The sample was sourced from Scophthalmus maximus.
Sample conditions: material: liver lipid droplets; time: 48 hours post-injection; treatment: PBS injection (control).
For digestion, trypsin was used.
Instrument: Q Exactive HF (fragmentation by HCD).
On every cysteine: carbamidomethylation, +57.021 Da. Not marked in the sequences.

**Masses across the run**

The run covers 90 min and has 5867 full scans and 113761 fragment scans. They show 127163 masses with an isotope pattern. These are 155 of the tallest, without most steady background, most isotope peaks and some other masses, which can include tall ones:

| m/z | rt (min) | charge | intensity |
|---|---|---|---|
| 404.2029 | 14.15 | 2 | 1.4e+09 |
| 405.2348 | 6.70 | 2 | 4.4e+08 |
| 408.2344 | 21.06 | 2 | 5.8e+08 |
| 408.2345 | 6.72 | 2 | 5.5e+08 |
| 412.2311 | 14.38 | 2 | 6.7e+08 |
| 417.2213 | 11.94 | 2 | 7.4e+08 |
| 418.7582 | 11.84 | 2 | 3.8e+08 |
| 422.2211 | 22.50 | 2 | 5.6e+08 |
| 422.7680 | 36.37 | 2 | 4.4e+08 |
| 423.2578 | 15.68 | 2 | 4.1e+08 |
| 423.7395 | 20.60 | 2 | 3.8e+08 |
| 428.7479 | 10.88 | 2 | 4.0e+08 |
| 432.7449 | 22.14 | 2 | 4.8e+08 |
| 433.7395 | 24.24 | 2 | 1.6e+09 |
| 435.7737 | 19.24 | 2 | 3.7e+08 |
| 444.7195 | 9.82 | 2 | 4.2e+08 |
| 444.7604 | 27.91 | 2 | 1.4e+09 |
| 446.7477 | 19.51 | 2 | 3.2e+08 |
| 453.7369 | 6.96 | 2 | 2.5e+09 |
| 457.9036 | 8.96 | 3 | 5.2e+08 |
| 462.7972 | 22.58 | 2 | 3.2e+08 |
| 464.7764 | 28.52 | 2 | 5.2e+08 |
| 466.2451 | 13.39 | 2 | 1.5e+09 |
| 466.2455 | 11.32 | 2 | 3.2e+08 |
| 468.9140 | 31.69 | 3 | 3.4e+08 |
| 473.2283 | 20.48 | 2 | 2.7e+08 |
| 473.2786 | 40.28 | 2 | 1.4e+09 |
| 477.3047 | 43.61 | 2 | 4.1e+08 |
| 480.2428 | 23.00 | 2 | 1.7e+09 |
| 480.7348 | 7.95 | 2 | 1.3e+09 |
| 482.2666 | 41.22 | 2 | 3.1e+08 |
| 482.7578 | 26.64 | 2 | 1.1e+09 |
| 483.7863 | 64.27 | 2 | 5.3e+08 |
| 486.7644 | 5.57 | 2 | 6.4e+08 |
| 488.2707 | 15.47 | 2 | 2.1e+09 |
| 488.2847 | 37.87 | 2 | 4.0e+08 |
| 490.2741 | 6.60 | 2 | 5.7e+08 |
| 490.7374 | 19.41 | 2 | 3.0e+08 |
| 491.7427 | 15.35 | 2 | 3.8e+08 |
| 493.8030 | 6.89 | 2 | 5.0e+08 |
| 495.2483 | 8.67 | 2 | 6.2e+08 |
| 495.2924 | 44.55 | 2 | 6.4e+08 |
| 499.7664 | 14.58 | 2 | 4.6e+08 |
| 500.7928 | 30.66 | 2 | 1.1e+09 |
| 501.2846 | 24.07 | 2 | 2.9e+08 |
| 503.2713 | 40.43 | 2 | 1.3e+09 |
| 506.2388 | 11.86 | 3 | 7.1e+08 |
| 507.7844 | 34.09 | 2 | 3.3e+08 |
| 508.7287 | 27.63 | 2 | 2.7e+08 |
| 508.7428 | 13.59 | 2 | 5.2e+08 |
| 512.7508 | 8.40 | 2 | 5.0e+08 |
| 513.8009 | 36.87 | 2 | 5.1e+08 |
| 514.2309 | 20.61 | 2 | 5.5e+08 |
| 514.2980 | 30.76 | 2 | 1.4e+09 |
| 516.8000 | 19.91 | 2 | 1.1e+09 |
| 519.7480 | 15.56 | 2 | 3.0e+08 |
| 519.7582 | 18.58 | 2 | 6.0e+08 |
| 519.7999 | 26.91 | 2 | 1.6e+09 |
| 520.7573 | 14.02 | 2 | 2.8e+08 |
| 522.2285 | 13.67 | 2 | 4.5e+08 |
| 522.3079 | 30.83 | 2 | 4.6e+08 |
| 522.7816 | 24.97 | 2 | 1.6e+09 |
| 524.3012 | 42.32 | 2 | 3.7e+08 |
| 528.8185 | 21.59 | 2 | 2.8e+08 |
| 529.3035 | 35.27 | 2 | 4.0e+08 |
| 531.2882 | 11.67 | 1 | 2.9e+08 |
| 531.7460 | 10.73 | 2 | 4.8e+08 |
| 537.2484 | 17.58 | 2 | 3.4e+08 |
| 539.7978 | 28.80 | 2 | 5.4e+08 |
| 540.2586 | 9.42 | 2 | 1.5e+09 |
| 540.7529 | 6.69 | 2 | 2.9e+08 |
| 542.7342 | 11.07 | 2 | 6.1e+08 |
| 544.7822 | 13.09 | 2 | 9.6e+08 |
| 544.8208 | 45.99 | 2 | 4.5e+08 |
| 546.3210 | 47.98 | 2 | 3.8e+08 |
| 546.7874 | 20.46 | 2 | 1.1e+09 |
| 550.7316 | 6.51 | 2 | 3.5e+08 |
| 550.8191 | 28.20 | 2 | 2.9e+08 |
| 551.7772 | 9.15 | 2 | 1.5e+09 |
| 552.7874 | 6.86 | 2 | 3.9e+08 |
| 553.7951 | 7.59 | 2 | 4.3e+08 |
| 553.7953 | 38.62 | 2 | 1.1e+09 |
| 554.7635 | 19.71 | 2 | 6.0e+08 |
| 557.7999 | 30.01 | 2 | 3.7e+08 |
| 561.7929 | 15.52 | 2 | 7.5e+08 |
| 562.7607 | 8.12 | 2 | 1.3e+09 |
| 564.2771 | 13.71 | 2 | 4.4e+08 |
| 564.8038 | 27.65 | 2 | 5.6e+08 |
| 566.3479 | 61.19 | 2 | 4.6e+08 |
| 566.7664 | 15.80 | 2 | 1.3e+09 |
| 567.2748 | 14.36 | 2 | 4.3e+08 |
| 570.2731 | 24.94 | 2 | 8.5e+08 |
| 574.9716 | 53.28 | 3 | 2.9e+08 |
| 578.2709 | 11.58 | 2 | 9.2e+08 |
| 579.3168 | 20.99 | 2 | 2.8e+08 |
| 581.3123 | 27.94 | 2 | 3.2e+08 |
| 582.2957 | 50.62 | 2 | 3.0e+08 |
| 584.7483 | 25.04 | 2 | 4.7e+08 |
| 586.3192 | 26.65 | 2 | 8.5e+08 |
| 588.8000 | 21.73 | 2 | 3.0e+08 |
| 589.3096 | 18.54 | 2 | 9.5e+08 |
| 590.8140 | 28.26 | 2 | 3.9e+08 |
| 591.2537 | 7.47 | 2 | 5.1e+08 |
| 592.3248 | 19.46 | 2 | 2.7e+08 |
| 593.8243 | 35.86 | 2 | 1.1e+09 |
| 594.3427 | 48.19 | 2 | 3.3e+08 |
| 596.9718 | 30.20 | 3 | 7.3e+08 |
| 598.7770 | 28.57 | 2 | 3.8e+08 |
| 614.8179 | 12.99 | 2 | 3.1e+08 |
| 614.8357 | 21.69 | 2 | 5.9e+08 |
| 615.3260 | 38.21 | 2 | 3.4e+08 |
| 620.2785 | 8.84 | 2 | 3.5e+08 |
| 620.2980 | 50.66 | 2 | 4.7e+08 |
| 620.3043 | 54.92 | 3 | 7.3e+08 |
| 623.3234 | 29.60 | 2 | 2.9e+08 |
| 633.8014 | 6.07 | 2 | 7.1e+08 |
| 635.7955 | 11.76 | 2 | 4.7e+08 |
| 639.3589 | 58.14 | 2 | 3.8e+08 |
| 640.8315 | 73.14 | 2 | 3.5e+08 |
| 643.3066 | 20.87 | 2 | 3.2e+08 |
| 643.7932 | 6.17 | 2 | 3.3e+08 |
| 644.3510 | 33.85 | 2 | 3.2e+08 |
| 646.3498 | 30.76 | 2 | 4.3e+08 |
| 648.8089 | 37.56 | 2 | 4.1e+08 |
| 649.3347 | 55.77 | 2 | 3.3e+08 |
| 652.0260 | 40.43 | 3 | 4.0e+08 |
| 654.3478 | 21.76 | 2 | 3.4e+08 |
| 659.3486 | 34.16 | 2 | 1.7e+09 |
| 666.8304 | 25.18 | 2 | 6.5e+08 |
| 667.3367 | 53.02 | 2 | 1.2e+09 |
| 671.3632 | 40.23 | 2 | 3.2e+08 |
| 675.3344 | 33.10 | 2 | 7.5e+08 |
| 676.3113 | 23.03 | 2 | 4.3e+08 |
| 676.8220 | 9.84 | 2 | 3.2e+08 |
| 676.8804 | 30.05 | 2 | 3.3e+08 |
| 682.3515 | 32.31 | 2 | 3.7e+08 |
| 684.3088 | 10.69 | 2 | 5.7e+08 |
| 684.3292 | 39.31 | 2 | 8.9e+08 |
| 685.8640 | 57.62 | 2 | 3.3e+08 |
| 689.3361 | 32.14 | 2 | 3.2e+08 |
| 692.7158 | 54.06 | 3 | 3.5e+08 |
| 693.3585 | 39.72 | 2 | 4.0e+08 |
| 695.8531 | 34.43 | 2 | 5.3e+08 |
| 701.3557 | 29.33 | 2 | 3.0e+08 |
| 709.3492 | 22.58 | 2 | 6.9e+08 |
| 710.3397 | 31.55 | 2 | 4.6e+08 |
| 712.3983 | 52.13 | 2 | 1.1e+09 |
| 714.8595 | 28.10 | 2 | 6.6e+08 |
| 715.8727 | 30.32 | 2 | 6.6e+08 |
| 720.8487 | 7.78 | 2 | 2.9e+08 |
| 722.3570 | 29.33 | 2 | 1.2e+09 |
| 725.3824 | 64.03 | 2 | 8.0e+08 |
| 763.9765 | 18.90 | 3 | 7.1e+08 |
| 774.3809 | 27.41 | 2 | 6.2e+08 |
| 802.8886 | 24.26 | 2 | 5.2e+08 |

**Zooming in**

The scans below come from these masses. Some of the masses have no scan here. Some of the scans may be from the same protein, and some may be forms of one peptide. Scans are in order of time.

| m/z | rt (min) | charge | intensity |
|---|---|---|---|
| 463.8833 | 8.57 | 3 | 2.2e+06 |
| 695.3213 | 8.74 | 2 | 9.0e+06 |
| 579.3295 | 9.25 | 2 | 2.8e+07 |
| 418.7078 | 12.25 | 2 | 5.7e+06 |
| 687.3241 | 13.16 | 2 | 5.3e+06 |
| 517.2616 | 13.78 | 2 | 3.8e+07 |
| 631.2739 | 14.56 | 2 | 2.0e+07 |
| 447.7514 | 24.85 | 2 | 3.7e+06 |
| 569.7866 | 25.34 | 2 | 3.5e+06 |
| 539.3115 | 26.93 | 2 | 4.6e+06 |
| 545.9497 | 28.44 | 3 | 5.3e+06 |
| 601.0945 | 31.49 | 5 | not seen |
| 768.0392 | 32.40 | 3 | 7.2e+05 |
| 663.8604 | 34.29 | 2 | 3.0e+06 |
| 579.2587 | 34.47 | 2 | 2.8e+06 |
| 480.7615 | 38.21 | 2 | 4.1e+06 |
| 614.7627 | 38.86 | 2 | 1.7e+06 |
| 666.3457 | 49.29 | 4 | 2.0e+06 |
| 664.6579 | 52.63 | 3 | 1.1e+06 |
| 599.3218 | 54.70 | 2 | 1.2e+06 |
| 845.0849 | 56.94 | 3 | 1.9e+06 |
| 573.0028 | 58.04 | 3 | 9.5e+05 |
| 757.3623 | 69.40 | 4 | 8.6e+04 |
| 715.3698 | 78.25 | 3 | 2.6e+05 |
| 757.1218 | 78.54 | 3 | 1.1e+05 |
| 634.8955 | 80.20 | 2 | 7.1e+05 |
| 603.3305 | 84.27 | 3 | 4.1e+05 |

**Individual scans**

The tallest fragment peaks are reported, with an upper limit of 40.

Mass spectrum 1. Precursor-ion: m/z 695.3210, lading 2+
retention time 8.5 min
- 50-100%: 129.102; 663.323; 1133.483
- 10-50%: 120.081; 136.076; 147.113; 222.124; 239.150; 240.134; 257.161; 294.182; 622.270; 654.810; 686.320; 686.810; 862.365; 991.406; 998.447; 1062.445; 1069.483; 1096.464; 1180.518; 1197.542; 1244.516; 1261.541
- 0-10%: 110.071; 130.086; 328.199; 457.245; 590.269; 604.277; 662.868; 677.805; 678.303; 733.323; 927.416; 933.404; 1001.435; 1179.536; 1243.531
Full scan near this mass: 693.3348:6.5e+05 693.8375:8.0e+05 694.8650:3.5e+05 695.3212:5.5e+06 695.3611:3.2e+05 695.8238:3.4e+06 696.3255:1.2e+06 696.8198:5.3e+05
Best candidate: KQAAEEEM[Oxidation]YFK (99%)
From: ATPase inhibitor, mitochondrial (atp5if1b, A0A8D3EAF8)
Fragment annotation: [(147.11, "y1"), (294.18, "y2"), (457.25, "y3"), (604.28, "y4"), (733.32, "y5"), (862.37, "y6"), (991.41, "y7"), (1062.45, "y8"), (1133.48, "y9"), (1261.54, "y10"), (257.16, "b2"), (328.20, "b3"), (933.40, "b8"), (1096.46, "b9"), (1243.53, "b10"), (622.27, "b10++"), (129.10, "y1-H2O"), (130.09, "y1-NH3"), (927.42, "y7-CH4SO"), (998.45, "y8-CH4SO"), (1069.48, "y9-CH4SO"), (1197.54, "y10-CH4SO"), (1244.52, "y10-NH3"), (239.15, "b2-H2O"), (240.13, "b2-NH3"), (1179.54, "b10-CH4SO"), (663.32, "precursor-CH4SO++"), (686.32, "precursor-H2O++"), (686.81, "precursor-NH3++"), (120.08, "immonium F"), (136.08, "immonium Y")]

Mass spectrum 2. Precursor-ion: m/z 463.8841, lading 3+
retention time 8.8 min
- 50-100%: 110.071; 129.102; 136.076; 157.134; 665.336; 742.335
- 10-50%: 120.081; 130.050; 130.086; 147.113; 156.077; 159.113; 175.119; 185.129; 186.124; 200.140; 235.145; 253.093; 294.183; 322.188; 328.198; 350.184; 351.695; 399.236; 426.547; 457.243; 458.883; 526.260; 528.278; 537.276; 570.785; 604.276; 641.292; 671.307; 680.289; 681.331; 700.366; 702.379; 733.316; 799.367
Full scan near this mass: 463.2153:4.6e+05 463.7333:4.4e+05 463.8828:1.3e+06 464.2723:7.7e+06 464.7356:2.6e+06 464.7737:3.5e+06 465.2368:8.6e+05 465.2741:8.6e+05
Same neutral mass as scan 1, at another charge and at about the same time. The peaks in common include scan 1's b3, y1, y2, y3, y4 and y5.
Best candidate: KQAAEEEM[Oxidation]YFK (99%)
From: ATPase inhibitor, mitochondrial (atp5if1b, A0A8D3EAF8)
Fragment annotation: [(147.11, "y1"), (294.18, "y2"), (457.24, "y3"), (604.28, "y4"), (733.32, "y5"), (328.20, "b3"), (399.24, "b4"), (528.28, "b5"), (129.10, "y1-H2O"), (130.09, "y1-NH3"), (120.08, "b2-H2O++"), (136.08, "immonium Y")]

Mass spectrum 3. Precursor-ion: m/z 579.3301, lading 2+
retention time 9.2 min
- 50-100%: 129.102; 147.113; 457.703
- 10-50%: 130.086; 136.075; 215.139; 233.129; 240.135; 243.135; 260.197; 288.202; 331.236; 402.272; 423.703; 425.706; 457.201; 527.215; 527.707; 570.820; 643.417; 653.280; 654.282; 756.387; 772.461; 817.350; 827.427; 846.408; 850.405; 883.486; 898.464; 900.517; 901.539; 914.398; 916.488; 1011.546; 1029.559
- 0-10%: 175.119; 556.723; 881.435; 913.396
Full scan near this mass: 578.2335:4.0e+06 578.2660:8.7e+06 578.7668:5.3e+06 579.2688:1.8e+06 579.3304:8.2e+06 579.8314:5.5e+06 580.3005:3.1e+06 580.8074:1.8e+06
Best candidate: KEQEQLAALK (99%)
From: ATPase inhibitor, mitochondrial (atp5if1b, A0A8D3EAF8)
Fragment annotation: [(147.11, "y1"), (260.20, "y2"), (331.24, "y3"), (402.27, "y4"), (643.42, "y6"), (772.46, "y7"), (900.52, "y8"), (1029.56, "y9"), (756.39, "b6"), (827.43, "b7"), (898.46, "b8"), (1011.55, "b9"), (129.10, "y1-H2O"), (130.09, "y1-NH3"), (883.49, "y8-NH3"), (240.14, "b2-H2O"), (881.44, "b8-NH3"), (570.82, "precursor-NH3++")]

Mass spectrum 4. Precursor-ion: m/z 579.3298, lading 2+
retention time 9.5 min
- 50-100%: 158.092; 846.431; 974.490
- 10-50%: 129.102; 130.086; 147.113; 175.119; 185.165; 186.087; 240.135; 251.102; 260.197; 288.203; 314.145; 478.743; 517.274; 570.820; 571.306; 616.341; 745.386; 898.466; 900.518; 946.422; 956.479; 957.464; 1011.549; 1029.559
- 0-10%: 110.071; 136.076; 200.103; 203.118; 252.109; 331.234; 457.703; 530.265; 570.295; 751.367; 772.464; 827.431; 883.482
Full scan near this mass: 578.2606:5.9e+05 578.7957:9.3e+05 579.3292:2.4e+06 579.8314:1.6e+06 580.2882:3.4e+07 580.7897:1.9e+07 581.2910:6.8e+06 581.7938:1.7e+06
The same precursor as scan 3 and at about the same time. The peaks in common include that scan's b8, b9, y1, y2, y3, y7, y8 and y9.
Best candidate: KEQEQLAALK (99%)
From: ATPase inhibitor, mitochondrial (atp5if1b, A0A8D3EAF8)
Fragment annotation: [(147.11, "y1"), (260.20, "y2"), (331.23, "y3"), (772.46, "y7"), (900.52, "y8"), (1029.56, "y9"), (827.43, "b7"), (898.47, "b8"), (1011.55, "b9"), (129.10, "y1-H2O"), (130.09, "y1-NH3"), (883.48, "y8-NH3"), (240.14, "b2-H2O"), (570.82, "precursor-NH3++")]

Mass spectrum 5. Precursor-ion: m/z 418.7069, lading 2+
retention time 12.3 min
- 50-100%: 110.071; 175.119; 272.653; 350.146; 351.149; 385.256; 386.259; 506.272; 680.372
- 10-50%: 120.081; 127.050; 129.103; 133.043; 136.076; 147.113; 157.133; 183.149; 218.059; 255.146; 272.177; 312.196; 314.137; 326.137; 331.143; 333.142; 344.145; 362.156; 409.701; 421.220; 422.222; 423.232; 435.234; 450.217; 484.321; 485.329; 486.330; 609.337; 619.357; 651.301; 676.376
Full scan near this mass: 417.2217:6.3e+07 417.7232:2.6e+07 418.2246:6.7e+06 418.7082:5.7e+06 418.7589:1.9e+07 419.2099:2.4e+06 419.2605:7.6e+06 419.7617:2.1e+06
Best candidate: CGIAYPR (99%)
From: ubiquitinyl hydrolase 1 (F2P81_019841, A0A6A4S6D2)
Fragment annotation: [(175.12, "y1"), (435.23, "y3"), (506.27, "y4"), (619.36, "y5"), (676.38, "y6"), (218.06, "b2"), (331.14, "b3"), (255.15, "y2-NH3"), (133.04, "a1"), (409.70, "precursor-H2O++"), (136.08, "immonium Y")]
Looks chimeric with: HSHPLASVTFR [z=3] - b3 362.16, y3 423.23, y5 609.34, y6 680.37

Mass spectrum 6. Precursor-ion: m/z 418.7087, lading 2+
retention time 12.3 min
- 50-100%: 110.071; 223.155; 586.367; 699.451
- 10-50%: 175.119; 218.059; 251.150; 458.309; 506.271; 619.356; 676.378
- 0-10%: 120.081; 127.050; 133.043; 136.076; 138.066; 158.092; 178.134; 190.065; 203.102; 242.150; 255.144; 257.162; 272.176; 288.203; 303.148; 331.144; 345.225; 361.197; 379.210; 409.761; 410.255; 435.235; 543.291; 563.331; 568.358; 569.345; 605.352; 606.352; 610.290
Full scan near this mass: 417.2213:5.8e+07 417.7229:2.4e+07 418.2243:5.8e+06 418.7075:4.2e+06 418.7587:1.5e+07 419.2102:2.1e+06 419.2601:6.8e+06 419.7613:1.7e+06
The same precursor as scan 5 and at about the same time. The peaks in common include that scan's b2, b3, y1, y3, y4, y5 and y6.
Best candidate: CGIAYPR (99%)
From: ubiquitinyl hydrolase 1 (F2P81_019841, A0A6A4S6D2)
Fragment annotation: [(175.12, "y1"), (435.24, "y3"), (506.27, "y4"), (619.36, "y5"), (676.38, "y6"), (218.06, "b2"), (331.14, "b3"), (158.09, "y1-NH3"), (255.14, "y2-NH3"), (133.04, "a1"), (190.07, "a2"), (303.15, "a3"), (242.15, "int. GIA"), (136.08, "immonium Y")]

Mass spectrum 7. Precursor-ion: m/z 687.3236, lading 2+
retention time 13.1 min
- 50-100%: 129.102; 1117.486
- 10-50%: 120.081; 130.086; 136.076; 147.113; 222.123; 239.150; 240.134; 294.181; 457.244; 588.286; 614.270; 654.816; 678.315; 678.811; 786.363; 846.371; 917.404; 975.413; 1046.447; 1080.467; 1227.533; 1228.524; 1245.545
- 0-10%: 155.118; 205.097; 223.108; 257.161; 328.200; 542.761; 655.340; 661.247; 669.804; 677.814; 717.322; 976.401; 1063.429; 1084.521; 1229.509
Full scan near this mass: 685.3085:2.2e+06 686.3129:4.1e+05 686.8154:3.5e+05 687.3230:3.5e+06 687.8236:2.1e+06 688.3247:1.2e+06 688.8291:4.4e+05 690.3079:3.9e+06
Compared with scan 1, this peptide measures about 15.99 Da lighter. The peaks in common include that scan's b2, b3, y1, y2 and y3. Moved by the same mass, divided by the ion's charge: that scan's b8 to 917.40, b9 to 1080.47, b10 to 1227.53, b10++ to 614.27, y4 to 588.29.
Best candidate: KQAAEEEMYFK (99%)
From: ATPase inhibitor, mitochondrial (atp5if1b, A0A8D3EAF8)
Fragment annotation: [(147.11, "y1"), (294.18, "y2"), (457.24, "y3"), (588.29, "y4"), (717.32, "y5"), (846.37, "y6"), (975.41, "y7"), (1046.45, "y8"), (1117.49, "y9"), (1245.55, "y10"), (257.16, "b2"), (328.20, "b3"), (786.36, "b7"), (917.40, "b8"), (1080.47, "b9"), (1227.53, "b10"), (614.27, "b10++"), (129.10, "y1-H2O"), (130.09, "y1-NH3"), (1228.52, "y10-NH3"), (239.15, "b2-H2O"), (240.13, "b2-NH3"), (678.32, "precursor-H2O++"), (678.81, "precursor-NH3++"), (120.08, "immonium F"), (136.08, "immonium Y")]

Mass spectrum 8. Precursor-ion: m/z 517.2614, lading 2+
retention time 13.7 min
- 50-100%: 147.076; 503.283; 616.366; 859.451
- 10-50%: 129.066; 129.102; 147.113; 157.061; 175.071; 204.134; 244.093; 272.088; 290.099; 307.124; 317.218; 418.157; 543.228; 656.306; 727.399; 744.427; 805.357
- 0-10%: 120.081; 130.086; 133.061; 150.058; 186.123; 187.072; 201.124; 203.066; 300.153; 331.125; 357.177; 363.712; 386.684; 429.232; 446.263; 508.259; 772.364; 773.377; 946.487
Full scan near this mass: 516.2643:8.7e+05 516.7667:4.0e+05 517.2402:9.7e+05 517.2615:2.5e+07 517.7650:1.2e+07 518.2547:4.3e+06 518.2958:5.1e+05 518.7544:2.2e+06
Best candidate: SSDQLGELGK (99%)
From: ATPase inhibitor, mitochondrial (atp5if1b, A0A8D3EAF8)
Fragment annotation: [(147.11, "y1"), (204.13, "y2"), (317.22, "y3"), (446.26, "y4"), (503.28, "y5"), (616.37, "y6"), (744.43, "y7"), (859.45, "y8"), (946.49, "y9"), (175.07, "b2"), (290.10, "b3"), (418.16, "b4"), (129.10, "y1-H2O"), (130.09, "y1-NH3"), (186.12, "y2-H2O"), (429.23, "y4-NH3"), (727.40, "y7-NH3"), (363.71, "y7-H2O++"), (157.06, "b2-H2O"), (272.09, "b3-H2O"), (147.08, "a2"), (508.26, "precursor-H2O++"), (187.07, "int. GE"), (203.07, "int. SD"), (244.09, "int. DQ"), (300.15, "int. LGE"), (331.13, "int. SDQ"), (357.18, "int. DQL")]

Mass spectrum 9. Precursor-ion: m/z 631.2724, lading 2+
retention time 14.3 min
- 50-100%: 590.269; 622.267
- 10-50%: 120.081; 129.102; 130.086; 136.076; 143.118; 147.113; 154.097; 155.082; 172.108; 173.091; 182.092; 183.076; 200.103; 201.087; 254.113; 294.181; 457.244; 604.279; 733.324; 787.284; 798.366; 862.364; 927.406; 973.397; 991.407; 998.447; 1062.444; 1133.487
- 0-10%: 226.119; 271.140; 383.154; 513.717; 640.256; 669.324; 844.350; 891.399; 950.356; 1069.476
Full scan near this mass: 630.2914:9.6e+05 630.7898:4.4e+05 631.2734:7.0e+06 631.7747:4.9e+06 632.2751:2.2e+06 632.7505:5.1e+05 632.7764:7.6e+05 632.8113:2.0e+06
Compared with scan 1, this peptide measures about 128.10 Da lighter. Shared peaks include scan 1's y2, y3, y4, y5, y6, y7, y8 and y9. Moved by the same mass: scan 1's b3 to 200.10 (b2 here).
Best candidate: QAAEEEM[Oxidation]YFK (99%)
From: ATPase inhibitor, mitochondrial (atp5if1b, A0A8D3EAF8)
Fragment annotation: [(147.11, "y1"), (294.18, "y2"), (457.24, "y3"), (604.28, "y4"), (733.32, "y5"), (862.36, "y6"), (991.41, "y7"), (1062.44, "y8"), (1133.49, "y9"), (200.10, "b2"), (271.14, "b3"), (129.10, "y1-H2O"), (130.09, "y1-NH3"), (669.32, "y5-CH4SO"), (798.37, "y6-CH4SO"), (844.35, "y6-H2O"), (927.41, "y7-CH4SO"), (973.40, "y7-H2O"), (998.45, "y8-CH4SO"), (1069.48, "y9-CH4SO"), (182.09, "b2-H2O"), (183.08, "b2-NH3"), (254.11, "b3-NH3"), (383.15, "b4-NH3"), (640.26, "b6-H2O"), (950.36, "b8-H2O"), (172.11, "a2"), (622.27, "precursor-H2O++"), (173.09, "int. AE-CO"), (201.09, "int. AE"), (120.08, "immonium F"), (136.08, "immonium Y")]

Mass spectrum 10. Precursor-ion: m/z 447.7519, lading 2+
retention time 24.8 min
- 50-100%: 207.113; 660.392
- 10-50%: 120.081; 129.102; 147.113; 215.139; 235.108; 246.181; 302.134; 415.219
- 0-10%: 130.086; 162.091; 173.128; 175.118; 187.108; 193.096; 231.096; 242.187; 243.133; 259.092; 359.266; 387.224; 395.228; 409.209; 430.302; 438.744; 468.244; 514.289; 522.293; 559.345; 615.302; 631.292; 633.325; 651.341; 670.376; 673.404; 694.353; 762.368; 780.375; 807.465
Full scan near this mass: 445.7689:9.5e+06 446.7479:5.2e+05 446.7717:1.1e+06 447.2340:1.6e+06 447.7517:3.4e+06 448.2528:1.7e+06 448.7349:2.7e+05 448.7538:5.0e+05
Best candidate: SFTEALVK (99%)
From: Coagulation factor IX (f9a, A0A8D3AVP9)
Fragment annotation: [(147.11, "y1"), (246.18, "y2"), (359.27, "y3"), (430.30, "y4"), (559.35, "y5"), (660.39, "y6"), (807.47, "y7"), (235.11, "b2"), (129.10, "y1-H2O"), (130.09, "y1-NH3"), (395.23, "y7-H2O++"), (207.11, "a2"), (438.74, "precursor-H2O++"), (231.10, "int. TE"), (302.13, "int. TEA"), (415.22, "int. TEAL"), (120.08, "immonium F")]

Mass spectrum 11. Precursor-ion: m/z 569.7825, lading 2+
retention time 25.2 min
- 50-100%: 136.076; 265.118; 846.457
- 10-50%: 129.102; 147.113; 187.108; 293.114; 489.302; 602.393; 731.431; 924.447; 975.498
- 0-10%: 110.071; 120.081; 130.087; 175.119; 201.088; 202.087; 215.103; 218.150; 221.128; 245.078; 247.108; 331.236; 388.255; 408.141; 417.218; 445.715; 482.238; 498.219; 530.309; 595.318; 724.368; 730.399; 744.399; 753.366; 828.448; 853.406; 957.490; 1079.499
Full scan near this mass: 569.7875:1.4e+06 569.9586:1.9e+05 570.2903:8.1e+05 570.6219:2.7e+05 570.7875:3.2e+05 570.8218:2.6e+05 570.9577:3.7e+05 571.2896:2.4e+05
Best candidate: YEDELTGLAK (99%)
From: ubiquitinyl hydrolase 1 (F2P81_019841, A0A6A4S6D2)
Fragment annotation: [(147.11, "y1"), (218.15, "y2"), (331.24, "y3"), (388.26, "y4"), (489.30, "y5"), (602.39, "y6"), (731.43, "y7"), (846.46, "y8"), (975.50, "y9"), (293.11, "b2"), (408.14, "b3"), (129.10, "y1-H2O"), (130.09, "y1-NH3"), (828.45, "y8-H2O"), (957.49, "y9-H2O"), (265.12, "a2"), (245.08, "int. ED"), (136.08, "immonium Y")]

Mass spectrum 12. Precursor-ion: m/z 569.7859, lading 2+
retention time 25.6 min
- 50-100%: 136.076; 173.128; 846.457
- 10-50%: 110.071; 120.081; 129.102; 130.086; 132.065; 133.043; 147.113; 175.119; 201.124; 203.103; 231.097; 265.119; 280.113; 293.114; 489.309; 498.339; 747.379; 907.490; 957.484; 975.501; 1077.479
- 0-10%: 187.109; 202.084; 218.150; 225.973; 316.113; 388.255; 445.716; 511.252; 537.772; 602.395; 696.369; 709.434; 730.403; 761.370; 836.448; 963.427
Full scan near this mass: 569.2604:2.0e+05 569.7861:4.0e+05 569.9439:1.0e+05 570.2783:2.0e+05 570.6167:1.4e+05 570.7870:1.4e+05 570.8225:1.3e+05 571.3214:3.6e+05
Same precursor as scan 11 and at about the same time. The peaks in common include that scan's b2, y1, y2, y4, y5, y8 and y9.
Best candidate: YEDELTGLAK (99%)
From: ubiquitinyl hydrolase 1 (F2P81_019841, A0A6A4S6D2)
Fragment annotation: [(147.11, "y1"), (218.15, "y2"), (388.26, "y4"), (489.31, "y5"), (846.46, "y8"), (975.50, "y9"), (293.11, "b2"), (129.10, "y1-H2O"), (130.09, "y1-NH3"), (201.12, "y2-NH3"), (957.48, "y9-H2O"), (265.12, "a2"), (136.08, "immonium Y")]

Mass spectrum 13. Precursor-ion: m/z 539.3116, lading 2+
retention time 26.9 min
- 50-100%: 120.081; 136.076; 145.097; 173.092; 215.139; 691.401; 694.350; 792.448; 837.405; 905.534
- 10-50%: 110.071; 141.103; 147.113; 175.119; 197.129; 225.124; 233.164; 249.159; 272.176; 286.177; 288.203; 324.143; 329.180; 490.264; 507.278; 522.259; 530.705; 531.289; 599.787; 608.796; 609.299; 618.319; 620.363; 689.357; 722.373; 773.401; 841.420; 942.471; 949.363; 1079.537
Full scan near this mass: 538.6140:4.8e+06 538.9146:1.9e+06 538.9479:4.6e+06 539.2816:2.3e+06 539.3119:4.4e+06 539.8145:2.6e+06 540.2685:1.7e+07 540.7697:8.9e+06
Best candidate: TALTALSSVSK (99%)
From: Coagulation factor IX (f9a, A0A8D3AVP9)
Fragment annotation: [(147.11, "y1"), (507.28, "y5"), (620.36, "y6"), (691.40, "y7"), (792.45, "y8"), (905.53, "y9"), (173.09, "b2"), (286.18, "b3"), (145.10, "a2")]

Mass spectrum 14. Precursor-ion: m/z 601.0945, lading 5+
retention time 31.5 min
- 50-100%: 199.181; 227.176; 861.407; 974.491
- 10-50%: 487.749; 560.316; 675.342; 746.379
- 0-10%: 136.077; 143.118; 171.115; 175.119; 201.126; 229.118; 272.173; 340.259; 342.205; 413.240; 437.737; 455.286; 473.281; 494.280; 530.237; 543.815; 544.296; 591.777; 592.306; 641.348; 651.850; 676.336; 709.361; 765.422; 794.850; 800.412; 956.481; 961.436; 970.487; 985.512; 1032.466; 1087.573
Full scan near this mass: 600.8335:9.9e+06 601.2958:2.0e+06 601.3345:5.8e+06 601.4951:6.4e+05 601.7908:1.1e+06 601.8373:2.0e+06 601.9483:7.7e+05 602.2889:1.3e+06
Best candidate: VGEYNIHINEGTEQDSEVLSQHIHPR (90%)
From: a variant or close relative of Coagulation factor IX (f9a, A0A8D3AVP9)
Fragment annotation: [(175.12, "y1"), (272.17, "y2"), (437.74, "y7++"), (494.28, "y8++"), (543.82, "y9++"), (651.85, "y11++"), (709.36, "y12++"), (676.34, "b6"), (136.08, "immonium Y")]
Looks chimeric with: ILIDADSGLQR [z=2] - b2 227.18, b3 340.26, b4 455.29, y4 473.28, y5 560.32, b6 641.35, y6 675.34, y7 746.38, y8 861.41, y9 974.49, y10 1087.57

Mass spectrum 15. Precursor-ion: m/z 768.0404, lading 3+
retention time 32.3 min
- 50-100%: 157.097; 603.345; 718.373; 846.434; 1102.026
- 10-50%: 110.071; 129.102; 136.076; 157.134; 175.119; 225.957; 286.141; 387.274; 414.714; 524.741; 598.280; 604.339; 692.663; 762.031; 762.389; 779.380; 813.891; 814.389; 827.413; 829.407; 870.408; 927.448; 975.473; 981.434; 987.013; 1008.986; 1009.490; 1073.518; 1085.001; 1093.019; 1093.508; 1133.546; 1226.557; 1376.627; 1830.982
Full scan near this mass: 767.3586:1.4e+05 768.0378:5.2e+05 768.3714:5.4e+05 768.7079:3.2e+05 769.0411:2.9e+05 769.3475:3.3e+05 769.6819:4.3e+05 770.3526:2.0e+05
Best candidate: VGEYNIHINEGTEQDSEVLR (99%)
From: Coagulation factor IX (f9a, A0A8D3AVP9)
Fragment annotation: [(175.12, "y1"), (387.27, "y3"), (603.35, "y5"), (718.37, "y6"), (846.43, "y7"), (975.47, "y8"), (1133.55, "y10"), (1376.63, "y12"), (813.89, "y14++"), (927.45, "y16++"), (1008.99, "y17++"), (1073.52, "y18++"), (1102.03, "y19++"), (157.10, "b2"), (286.14, "b3"), (829.41, "y7-NH3"), (414.71, "y7-H2O++"), (1093.02, "y19-H2O++"), (1093.51, "y19-NH3++"), (129.10, "a2"), (762.03, "precursor-H2O+++"), (110.07, "immonium H"), (136.08, "immonium Y"), (814.39, "y14++ M+1"), (1009.49, "y17++ M+1")]

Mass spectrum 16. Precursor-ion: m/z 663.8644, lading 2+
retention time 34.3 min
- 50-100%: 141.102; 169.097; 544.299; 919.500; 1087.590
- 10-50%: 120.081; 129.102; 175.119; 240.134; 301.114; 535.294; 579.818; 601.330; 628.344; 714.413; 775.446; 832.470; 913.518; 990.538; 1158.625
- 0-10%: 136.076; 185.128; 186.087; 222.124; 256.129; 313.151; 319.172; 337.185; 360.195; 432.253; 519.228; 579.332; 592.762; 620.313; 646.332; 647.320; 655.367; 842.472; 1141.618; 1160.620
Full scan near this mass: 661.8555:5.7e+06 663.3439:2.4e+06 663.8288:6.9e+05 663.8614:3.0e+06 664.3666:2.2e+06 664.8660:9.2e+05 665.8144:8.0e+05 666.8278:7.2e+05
Best candidate: APAPASGPVFLSGR (99%)
From: Coagulation factor IX (f9a, A0A8D3AVP9)
Fragment annotation: [(175.12, "y1"), (319.17, "y3"), (432.25, "y4"), (775.45, "y7"), (832.47, "y8"), (919.50, "y9"), (990.54, "y10"), (1087.59, "y11"), (544.30, "y11++"), (1158.63, "y12"), (579.82, "y12++"), (628.34, "y13++"), (169.10, "b2"), (240.13, "b3"), (337.19, "b4"), (535.29, "y11-H2O++"), (222.12, "b3-H2O"), (141.10, "a2"), (256.13, "int. PAS"), (313.15, "int. PASG"), (120.08, "immonium F")]

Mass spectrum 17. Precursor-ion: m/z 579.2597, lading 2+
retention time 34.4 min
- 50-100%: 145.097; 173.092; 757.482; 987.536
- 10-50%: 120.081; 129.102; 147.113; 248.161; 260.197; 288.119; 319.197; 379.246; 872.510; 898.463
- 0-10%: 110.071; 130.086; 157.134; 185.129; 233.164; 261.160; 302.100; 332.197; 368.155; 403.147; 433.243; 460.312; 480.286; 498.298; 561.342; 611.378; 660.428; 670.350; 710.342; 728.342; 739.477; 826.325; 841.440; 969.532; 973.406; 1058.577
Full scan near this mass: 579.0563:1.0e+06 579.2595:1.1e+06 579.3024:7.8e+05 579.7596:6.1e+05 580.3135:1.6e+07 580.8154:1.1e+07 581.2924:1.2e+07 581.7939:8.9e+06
Best candidate: LAFDVEDPDH (90%)
From: Coagulation factor IX (f9a, A0A8D3AVP9)
Fragment annotation: [(368.16, "y3"), (826.33, "y7"), (973.41, "y8"), (185.13, "b2"), (332.20, "b3"), (157.13, "a2"), (110.07, "immonium H"), (120.08, "immonium F")]

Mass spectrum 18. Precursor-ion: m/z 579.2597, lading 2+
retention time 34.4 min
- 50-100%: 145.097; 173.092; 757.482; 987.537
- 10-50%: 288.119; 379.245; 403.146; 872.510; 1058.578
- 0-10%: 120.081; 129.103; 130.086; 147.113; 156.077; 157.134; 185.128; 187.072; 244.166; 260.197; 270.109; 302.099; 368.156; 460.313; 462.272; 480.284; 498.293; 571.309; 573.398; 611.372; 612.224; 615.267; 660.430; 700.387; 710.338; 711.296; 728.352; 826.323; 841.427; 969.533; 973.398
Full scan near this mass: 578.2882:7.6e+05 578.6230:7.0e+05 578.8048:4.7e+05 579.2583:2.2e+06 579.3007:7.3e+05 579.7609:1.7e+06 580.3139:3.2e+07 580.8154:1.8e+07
The same precursor as scan 17 and at about the same time. The peaks in common include scan 17's b2, y3, y7 and y8.
Best candidate: LAFDVEDPDH (90%)
From: Coagulation factor IX (f9a, A0A8D3AVP9)
Fragment annotation: [(156.08, "y1"), (368.16, "y3"), (612.22, "y5"), (711.30, "y6"), (826.32, "y7"), (973.40, "y8"), (185.13, "b2"), (157.13, "a2"), (120.08, "immonium F")]

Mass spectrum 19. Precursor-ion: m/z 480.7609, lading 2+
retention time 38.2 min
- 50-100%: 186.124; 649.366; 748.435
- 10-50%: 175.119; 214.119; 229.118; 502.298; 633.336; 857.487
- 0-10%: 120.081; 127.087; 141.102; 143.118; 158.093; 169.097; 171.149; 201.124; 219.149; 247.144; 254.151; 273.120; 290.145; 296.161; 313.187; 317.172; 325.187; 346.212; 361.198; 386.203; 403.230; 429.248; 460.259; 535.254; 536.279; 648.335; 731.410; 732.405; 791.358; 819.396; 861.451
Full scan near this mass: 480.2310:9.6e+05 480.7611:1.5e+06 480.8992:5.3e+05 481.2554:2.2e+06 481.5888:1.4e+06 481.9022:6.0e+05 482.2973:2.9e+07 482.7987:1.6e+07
Best candidate: VEVPFVDR (99%)
From: Coagulation factor IX (f9a, A0A8D3AVP9)
Fragment annotation: [(175.12, "y1"), (290.15, "y2"), (536.28, "y4"), (633.34, "y5"), (317.17, "y5++"), (732.41, "y6"), (861.45, "y7"), (229.12, "b2"), (158.09, "y1-NH3"), (273.12, "y2-NH3"), (201.12, "a2"), (120.08, "immonium F")]
Looks chimeric with: NVVFVIDR [z=2] - b2 214.12, b3 313.19, y3 403.23, b4 460.26, y4 502.30, y5 649.37, y6 748.44

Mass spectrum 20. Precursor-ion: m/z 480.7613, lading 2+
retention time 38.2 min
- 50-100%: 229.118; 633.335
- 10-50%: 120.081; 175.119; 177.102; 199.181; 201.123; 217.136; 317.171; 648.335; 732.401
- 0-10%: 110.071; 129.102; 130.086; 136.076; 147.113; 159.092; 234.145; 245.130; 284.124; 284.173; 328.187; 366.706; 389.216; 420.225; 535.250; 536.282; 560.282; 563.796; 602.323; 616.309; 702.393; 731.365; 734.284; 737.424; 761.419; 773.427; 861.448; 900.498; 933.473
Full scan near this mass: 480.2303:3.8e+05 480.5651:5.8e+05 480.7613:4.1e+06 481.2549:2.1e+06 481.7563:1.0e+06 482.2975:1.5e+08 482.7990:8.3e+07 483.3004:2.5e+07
Same precursor as scan 19 and at about the same time. The peaks in common include that scan's b2, y1, y4, y5, y5++, y6 and y7.
Best candidate: VEVPFVDR (99%)
From: Coagulation factor IX (f9a, A0A8D3AVP9)
Fragment annotation: [(175.12, "y1"), (389.22, "y3"), (536.28, "y4"), (633.34, "y5"), (317.17, "y5++"), (732.40, "y6"), (366.71, "y6++"), (861.45, "y7"), (229.12, "b2"), (328.19, "b3"), (616.31, "y5-NH3"), (201.12, "a2"), (245.13, "int. PF"), (120.08, "immonium F")]

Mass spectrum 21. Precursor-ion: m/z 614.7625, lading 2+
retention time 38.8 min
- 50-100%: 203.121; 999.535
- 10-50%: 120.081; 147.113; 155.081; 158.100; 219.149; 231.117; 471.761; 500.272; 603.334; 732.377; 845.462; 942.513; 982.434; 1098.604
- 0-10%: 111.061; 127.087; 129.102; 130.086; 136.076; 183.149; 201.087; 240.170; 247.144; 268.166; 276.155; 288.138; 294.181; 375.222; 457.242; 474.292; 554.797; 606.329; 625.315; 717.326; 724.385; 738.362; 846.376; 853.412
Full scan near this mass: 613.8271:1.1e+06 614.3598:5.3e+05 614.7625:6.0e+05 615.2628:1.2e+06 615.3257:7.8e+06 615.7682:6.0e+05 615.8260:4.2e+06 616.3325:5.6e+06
Compared with scan 9, this peptide measures about 33.02 Da lighter. The peaks in common include scan 9's y1, y2 and y3.
Best candidate: [Gln->pyro-Glu]-QAAEEEMYFK (90%)
From: ATPase inhibitor, mitochondrial (atp5if1b, A0A8D3EAF8)
Fragment annotation: [(147.11, "y1"), (294.18, "y2"), (457.24, "y3"), (717.33, "y5"), (846.38, "y6"), (129.10, "y1-H2O"), (130.09, "y1-NH3"), (155.08, "a2"), (120.08, "immonium F"), (136.08, "immonium Y")]

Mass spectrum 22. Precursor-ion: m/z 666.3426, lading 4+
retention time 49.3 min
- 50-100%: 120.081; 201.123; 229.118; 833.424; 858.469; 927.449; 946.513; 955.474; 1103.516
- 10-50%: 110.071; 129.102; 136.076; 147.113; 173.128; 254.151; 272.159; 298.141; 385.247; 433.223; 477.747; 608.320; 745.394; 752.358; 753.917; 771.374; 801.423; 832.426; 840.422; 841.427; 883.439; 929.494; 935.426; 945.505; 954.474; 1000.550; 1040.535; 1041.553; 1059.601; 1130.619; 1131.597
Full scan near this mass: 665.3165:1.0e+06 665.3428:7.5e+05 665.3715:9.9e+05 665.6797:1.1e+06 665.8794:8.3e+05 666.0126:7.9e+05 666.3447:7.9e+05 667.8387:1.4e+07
Best candidate: KLPWWVYSDAEAPTEEPVRPYK as its M+1 isotope (25%); else EVVDITGLNQSHLSQHLNKGTPM[Oxidation]K (15%)
More than one sequence is compatible with the scan.
From: Coagulation factor IX (f9a, A0A8D3AVP9), if the peptide is right
Fragment annotation for the first candidate: [(147.11, "y1"), (608.32, "y10++"), (129.10, "y1-H2O"), (136.08, "immonium Y")]

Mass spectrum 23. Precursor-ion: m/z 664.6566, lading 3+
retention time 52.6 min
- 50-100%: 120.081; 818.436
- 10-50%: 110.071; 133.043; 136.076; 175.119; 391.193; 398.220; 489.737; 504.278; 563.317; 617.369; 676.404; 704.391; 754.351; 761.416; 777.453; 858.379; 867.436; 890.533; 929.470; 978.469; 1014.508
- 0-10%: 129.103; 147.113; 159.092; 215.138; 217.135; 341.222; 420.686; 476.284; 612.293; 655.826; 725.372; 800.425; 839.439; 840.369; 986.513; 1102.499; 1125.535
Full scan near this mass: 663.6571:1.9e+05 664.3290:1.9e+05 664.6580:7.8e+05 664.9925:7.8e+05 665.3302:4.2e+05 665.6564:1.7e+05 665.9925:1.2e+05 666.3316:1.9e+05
Best candidate: IFHPSGDLFCGGSILSER (99%)
From: Coagulation factor IX (f9a, A0A8D3AVP9)
Fragment annotation: [(175.12, "y1"), (391.19, "y3"), (504.28, "y4"), (704.39, "y6"), (761.42, "y7"), (818.44, "y8"), (978.47, "y9"), (489.74, "y9++"), (1125.54, "y10"), (398.22, "b3"), (754.35, "b7"), (867.44, "b8"), (1014.51, "b9"), (800.43, "y8-H2O"), (839.44, "a8"), (986.51, "a9"), (110.07, "immonium H"), (120.08, "immonium F"), (133.04, "immonium C(cam)")]

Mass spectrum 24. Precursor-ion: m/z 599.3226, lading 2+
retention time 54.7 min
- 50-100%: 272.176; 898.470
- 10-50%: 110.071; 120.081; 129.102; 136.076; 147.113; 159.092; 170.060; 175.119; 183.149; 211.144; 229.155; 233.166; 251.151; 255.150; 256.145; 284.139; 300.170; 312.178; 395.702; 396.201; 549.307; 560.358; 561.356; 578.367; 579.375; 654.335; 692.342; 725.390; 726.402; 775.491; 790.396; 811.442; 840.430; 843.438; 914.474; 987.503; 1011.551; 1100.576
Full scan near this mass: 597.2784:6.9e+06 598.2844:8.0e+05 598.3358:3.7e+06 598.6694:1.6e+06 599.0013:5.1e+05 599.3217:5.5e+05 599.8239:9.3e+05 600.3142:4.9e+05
Best candidate: WISYVMGLTK (99%)
From: Coagulation factor IX (f9a, A0A8D3AVP9)
Fragment annotation: [(147.11, "y1"), (549.31, "y5"), (811.44, "y7"), (898.47, "y8"), (1011.55, "y9"), (300.17, "b2"), (129.10, "y1-H2O"), (272.18, "a2"), (136.08, "immonium Y"), (159.09, "immonium W")]

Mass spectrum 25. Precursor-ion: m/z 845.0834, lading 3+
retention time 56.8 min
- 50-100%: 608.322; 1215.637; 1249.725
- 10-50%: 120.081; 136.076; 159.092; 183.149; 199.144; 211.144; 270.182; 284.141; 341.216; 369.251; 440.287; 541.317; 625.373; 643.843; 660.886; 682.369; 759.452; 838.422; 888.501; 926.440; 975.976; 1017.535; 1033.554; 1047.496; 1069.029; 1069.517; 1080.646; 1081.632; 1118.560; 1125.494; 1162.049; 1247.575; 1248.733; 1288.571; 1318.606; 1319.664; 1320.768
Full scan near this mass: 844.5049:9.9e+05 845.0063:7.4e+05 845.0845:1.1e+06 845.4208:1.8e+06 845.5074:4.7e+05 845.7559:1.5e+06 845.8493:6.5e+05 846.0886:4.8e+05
Best candidate: LPWWVYSDAEAPTEEPVRPYK (99%)
From: Coagulation factor IX (f9a, A0A8D3AVP9)
Fragment annotation: [(759.45, "y6"), (888.50, "y7"), (1017.54, "y8"), (1215.64, "y10"), (608.32, "y10++"), (643.84, "y11++"), (926.44, "y16++"), (975.98, "y17++"), (1069.03, "y18++"), (1162.05, "y19++"), (211.14, "b2"), (682.37, "b5"), (1047.50, "b8"), (1247.58, "b10"), (1318.61, "b11"), (183.15, "a2"), (284.14, "int. PW"), (136.08, "immonium Y"), (159.09, "immonium W")]

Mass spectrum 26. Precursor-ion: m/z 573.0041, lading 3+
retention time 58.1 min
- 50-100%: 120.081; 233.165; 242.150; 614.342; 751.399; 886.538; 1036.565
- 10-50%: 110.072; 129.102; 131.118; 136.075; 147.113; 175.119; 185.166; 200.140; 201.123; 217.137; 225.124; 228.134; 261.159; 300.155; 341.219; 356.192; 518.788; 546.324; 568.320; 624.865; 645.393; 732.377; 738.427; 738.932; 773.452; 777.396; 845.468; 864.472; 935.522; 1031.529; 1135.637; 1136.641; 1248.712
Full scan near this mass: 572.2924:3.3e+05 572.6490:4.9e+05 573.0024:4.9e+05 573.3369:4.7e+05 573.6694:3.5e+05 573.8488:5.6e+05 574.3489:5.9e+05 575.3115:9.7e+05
Best candidate: IQNILVTAIHPGWVR (99%)
From: Uncharacterized protein (F2P81_006371, A0A6A4T313)
Fragment annotation: [(175.12, "y1"), (614.34, "y5"), (751.40, "y6"), (935.52, "y8"), (1036.57, "y9"), (518.79, "y9++"), (1135.64, "y10"), (568.32, "y10++"), (1248.71, "y11"), (624.87, "y11++"), (738.43, "y13++"), (242.15, "b2"), (356.19, "b3"), (225.12, "b2-NH3"), (200.14, "int. NI-CO"), (201.12, "int. VT"), (228.13, "int. NI"), (341.22, "int. NIL"), (110.07, "immonium H"), (738.93, "y13++ M+1"), (1136.64, "y10 M+1")]
Looks chimeric with: FLLQVLTANK [z=2] - y1 147.11, b2 261.16, y5 546.32, y6 645.39, y7 773.45, b8 886.54

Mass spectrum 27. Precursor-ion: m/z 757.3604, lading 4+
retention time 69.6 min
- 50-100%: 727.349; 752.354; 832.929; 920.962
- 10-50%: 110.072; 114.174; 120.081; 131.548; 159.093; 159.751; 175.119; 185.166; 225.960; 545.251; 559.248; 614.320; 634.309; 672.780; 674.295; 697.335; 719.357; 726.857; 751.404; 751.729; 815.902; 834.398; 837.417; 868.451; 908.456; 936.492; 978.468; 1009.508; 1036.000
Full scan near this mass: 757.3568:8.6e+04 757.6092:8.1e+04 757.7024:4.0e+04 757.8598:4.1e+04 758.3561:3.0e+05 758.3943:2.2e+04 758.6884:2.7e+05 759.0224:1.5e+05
Best candidate: no reliable match

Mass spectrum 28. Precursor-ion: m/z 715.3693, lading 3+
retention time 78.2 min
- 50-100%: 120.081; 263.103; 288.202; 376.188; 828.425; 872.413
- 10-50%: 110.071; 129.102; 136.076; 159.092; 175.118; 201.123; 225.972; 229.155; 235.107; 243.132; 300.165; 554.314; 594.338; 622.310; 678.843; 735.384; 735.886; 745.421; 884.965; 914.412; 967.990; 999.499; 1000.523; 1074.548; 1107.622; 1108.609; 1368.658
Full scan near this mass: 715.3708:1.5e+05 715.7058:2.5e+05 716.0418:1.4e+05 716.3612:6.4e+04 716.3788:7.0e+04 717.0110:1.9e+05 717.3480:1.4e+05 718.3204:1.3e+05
Best candidate: FDLLWLIQDKPDADADLR (99%)
From: DNA replication licensing factor MCM7 (MCM7, A0A6A4TCN9)
Fragment annotation: [(175.12, "y1"), (288.20, "y2"), (872.41, "y8"), (678.84, "y12++"), (735.38, "y13++"), (828.43, "y14++"), (884.97, "y15++"), (263.10, "b2"), (376.19, "b3"), (235.11, "a2"), (120.08, "immonium F"), (159.09, "immonium W"), (735.89, "y13++ M+1")]

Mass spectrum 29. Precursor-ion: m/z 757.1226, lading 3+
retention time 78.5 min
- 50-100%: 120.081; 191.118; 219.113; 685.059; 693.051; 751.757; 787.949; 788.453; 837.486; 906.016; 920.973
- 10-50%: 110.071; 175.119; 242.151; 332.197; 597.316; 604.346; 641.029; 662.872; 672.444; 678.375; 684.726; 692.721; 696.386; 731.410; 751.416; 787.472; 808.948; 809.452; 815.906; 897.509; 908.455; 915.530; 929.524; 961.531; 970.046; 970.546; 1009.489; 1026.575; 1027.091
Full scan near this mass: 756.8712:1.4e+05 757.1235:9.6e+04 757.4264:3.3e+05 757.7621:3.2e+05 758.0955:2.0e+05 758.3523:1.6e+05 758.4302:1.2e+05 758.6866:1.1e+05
Best candidate: no confident match

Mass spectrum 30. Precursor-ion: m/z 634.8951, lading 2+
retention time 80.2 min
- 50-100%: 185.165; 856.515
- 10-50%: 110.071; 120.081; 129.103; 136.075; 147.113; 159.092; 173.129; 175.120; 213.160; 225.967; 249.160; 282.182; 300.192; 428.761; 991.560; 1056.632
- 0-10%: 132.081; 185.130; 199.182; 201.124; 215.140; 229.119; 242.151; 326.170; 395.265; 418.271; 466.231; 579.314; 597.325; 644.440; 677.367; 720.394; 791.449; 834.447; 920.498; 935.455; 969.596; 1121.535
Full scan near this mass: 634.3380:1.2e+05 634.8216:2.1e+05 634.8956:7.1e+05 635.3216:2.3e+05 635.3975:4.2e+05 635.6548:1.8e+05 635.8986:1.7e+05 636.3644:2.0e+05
Best candidate: LVSIPDLLSAIK (99%)
From: Ubiquitin carboxyl-terminal hydrolase 24 (USP24, A0A8D3DBT6)
Fragment annotation: [(147.11, "y1"), (418.27, "y4"), (644.44, "y6"), (856.52, "y8"), (428.76, "y8++"), (969.60, "y9"), (1056.63, "y10"), (213.16, "b2"), (300.19, "b3"), (129.10, "y1-H2O"), (282.18, "b3-H2O"), (395.27, "b4-H2O"), (185.17, "a2"), (173.13, "int. SI-CO"), (185.13, "int. AI"), (201.12, "int. SI"), (229.12, "int. DL"), (326.17, "int. IPD"), (597.33, "int. PDLLSA")]

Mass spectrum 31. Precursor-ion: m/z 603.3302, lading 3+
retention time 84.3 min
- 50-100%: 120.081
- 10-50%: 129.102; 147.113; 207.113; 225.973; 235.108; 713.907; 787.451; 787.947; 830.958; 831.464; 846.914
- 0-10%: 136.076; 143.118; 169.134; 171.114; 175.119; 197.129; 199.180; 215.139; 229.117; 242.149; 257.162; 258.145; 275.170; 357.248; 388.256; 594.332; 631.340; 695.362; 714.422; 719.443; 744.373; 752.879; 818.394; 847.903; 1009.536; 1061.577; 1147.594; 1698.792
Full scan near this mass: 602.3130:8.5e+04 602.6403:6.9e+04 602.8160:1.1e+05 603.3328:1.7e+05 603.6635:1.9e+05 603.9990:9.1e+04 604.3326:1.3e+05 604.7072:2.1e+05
Best candidate: FSFDQLTHLFALIQK (99%)
From: Ubiquitin carboxyl-terminal hydrolase 24 (USP24, A0A8D3DBT6)
Fragment annotation: [(147.11, "y1"), (275.17, "y2"), (388.26, "y3"), (719.44, "y6"), (713.91, "y12++"), (830.96, "y14++"), (235.11, "b2"), (129.10, "y1-H2O"), (257.16, "y2-H2O"), (258.15, "y2-NH3"), (207.11, "a2"), (197.13, "int. LT-H2O"), (215.14, "int. LT"), (242.15, "int. QL"), (120.08, "immonium F"), (831.46, "y14++ M+1")]

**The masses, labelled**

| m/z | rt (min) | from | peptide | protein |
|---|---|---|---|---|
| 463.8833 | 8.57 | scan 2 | KQAAEEEM[Oxidation]YFK | atp5if1b |
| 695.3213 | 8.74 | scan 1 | KQAAEEEM[Oxidation]YFK | atp5if1b |
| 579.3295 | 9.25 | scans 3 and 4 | KEQEQLAALK | atp5if1b |
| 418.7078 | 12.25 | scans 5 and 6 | CGIAYPR | ubiquitinyl hydrolase 1 (A0A6A4S6D2) |
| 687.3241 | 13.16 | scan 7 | KQAAEEEMYFK | atp5if1b |
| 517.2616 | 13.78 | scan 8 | SSDQLGELGK | atp5if1b |
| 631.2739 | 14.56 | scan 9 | QAAEEEM[Oxidation]YFK | atp5if1b |
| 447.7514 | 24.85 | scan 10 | SFTEALVK | f9a |
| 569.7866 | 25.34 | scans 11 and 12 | YEDELTGLAK | ubiquitinyl hydrolase 1 (A0A6A4S6D2) |
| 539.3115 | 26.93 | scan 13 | TALTALSSVSK | f9a |
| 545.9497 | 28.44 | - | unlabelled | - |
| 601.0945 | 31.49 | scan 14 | VGEYNIHINEGTEQDSEVLSQHIHPR | a variant or close relative of f9a |
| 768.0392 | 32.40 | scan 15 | VGEYNIHINEGTEQDSEVLR | f9a |
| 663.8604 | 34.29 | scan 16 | APAPASGPVFLSGR | f9a |
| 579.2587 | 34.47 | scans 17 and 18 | LAFDVEDPDH | f9a |
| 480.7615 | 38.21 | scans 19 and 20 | VEVPFVDR | f9a |
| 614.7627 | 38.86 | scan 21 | [Gln->pyro-Glu]-QAAEEEMYFK | atp5if1b |
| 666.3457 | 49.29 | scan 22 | KLPWWVYSDAEAPTEEPVRPYK as its M+1 isotope (only a guess) | f9a, if the peptide is right |
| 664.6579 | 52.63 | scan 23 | IFHPSGDLFCGGSILSER | f9a |
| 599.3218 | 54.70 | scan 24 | WISYVMGLTK | f9a |
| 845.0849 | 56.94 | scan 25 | LPWWVYSDAEAPTEEPVRPYK | f9a |
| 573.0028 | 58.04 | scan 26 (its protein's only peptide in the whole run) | IQNILVTAIHPGWVR | Uncharacterized protein (A0A6A4T313) (rests on one peptide) |
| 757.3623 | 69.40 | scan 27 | unlabelled | - |
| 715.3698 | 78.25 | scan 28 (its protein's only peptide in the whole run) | FDLLWLIQDKPDADADLR | MCM7 (rests on one peptide) |
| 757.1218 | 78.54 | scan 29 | unlabelled | - |
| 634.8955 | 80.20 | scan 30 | LVSIPDLLSAIK | USP24 |
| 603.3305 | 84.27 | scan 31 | FSFDQLTHLFALIQK | USP24 |

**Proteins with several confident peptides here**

- Scans 1, 2, 3, 4, 7, 8, 9 and 21: 4 peptides of ATPase inhibitor, mitochondrial (atp5if1b, A0A8D3EAF8). These scans cover residues 20-29, 51-61 and 63-72 of its 107 residues.
- Scans 5, 6, 11 and 12: 2 peptides of ubiquitinyl hydrolase 1 (F2P81_019841, A0A6A4S6D2). These scans cover residues 4-10 and 168-177 of its 1220 residues.
- Scans 10, 13, 14, 15, 16, 17, 18, 19, 20, 23, 24 and 25: 10 peptides of Coagulation factor IX (f9a, A0A8D3AVP9) or of its close relatives. Scan 22 may belong here too.
- Scans 30 and 31: 2 peptides of Ubiquitin carboxyl-terminal hydrolase 24 (USP24, A0A8D3DBT6). These scans cover residues 345-356 and 491-505 of its 2627 residues.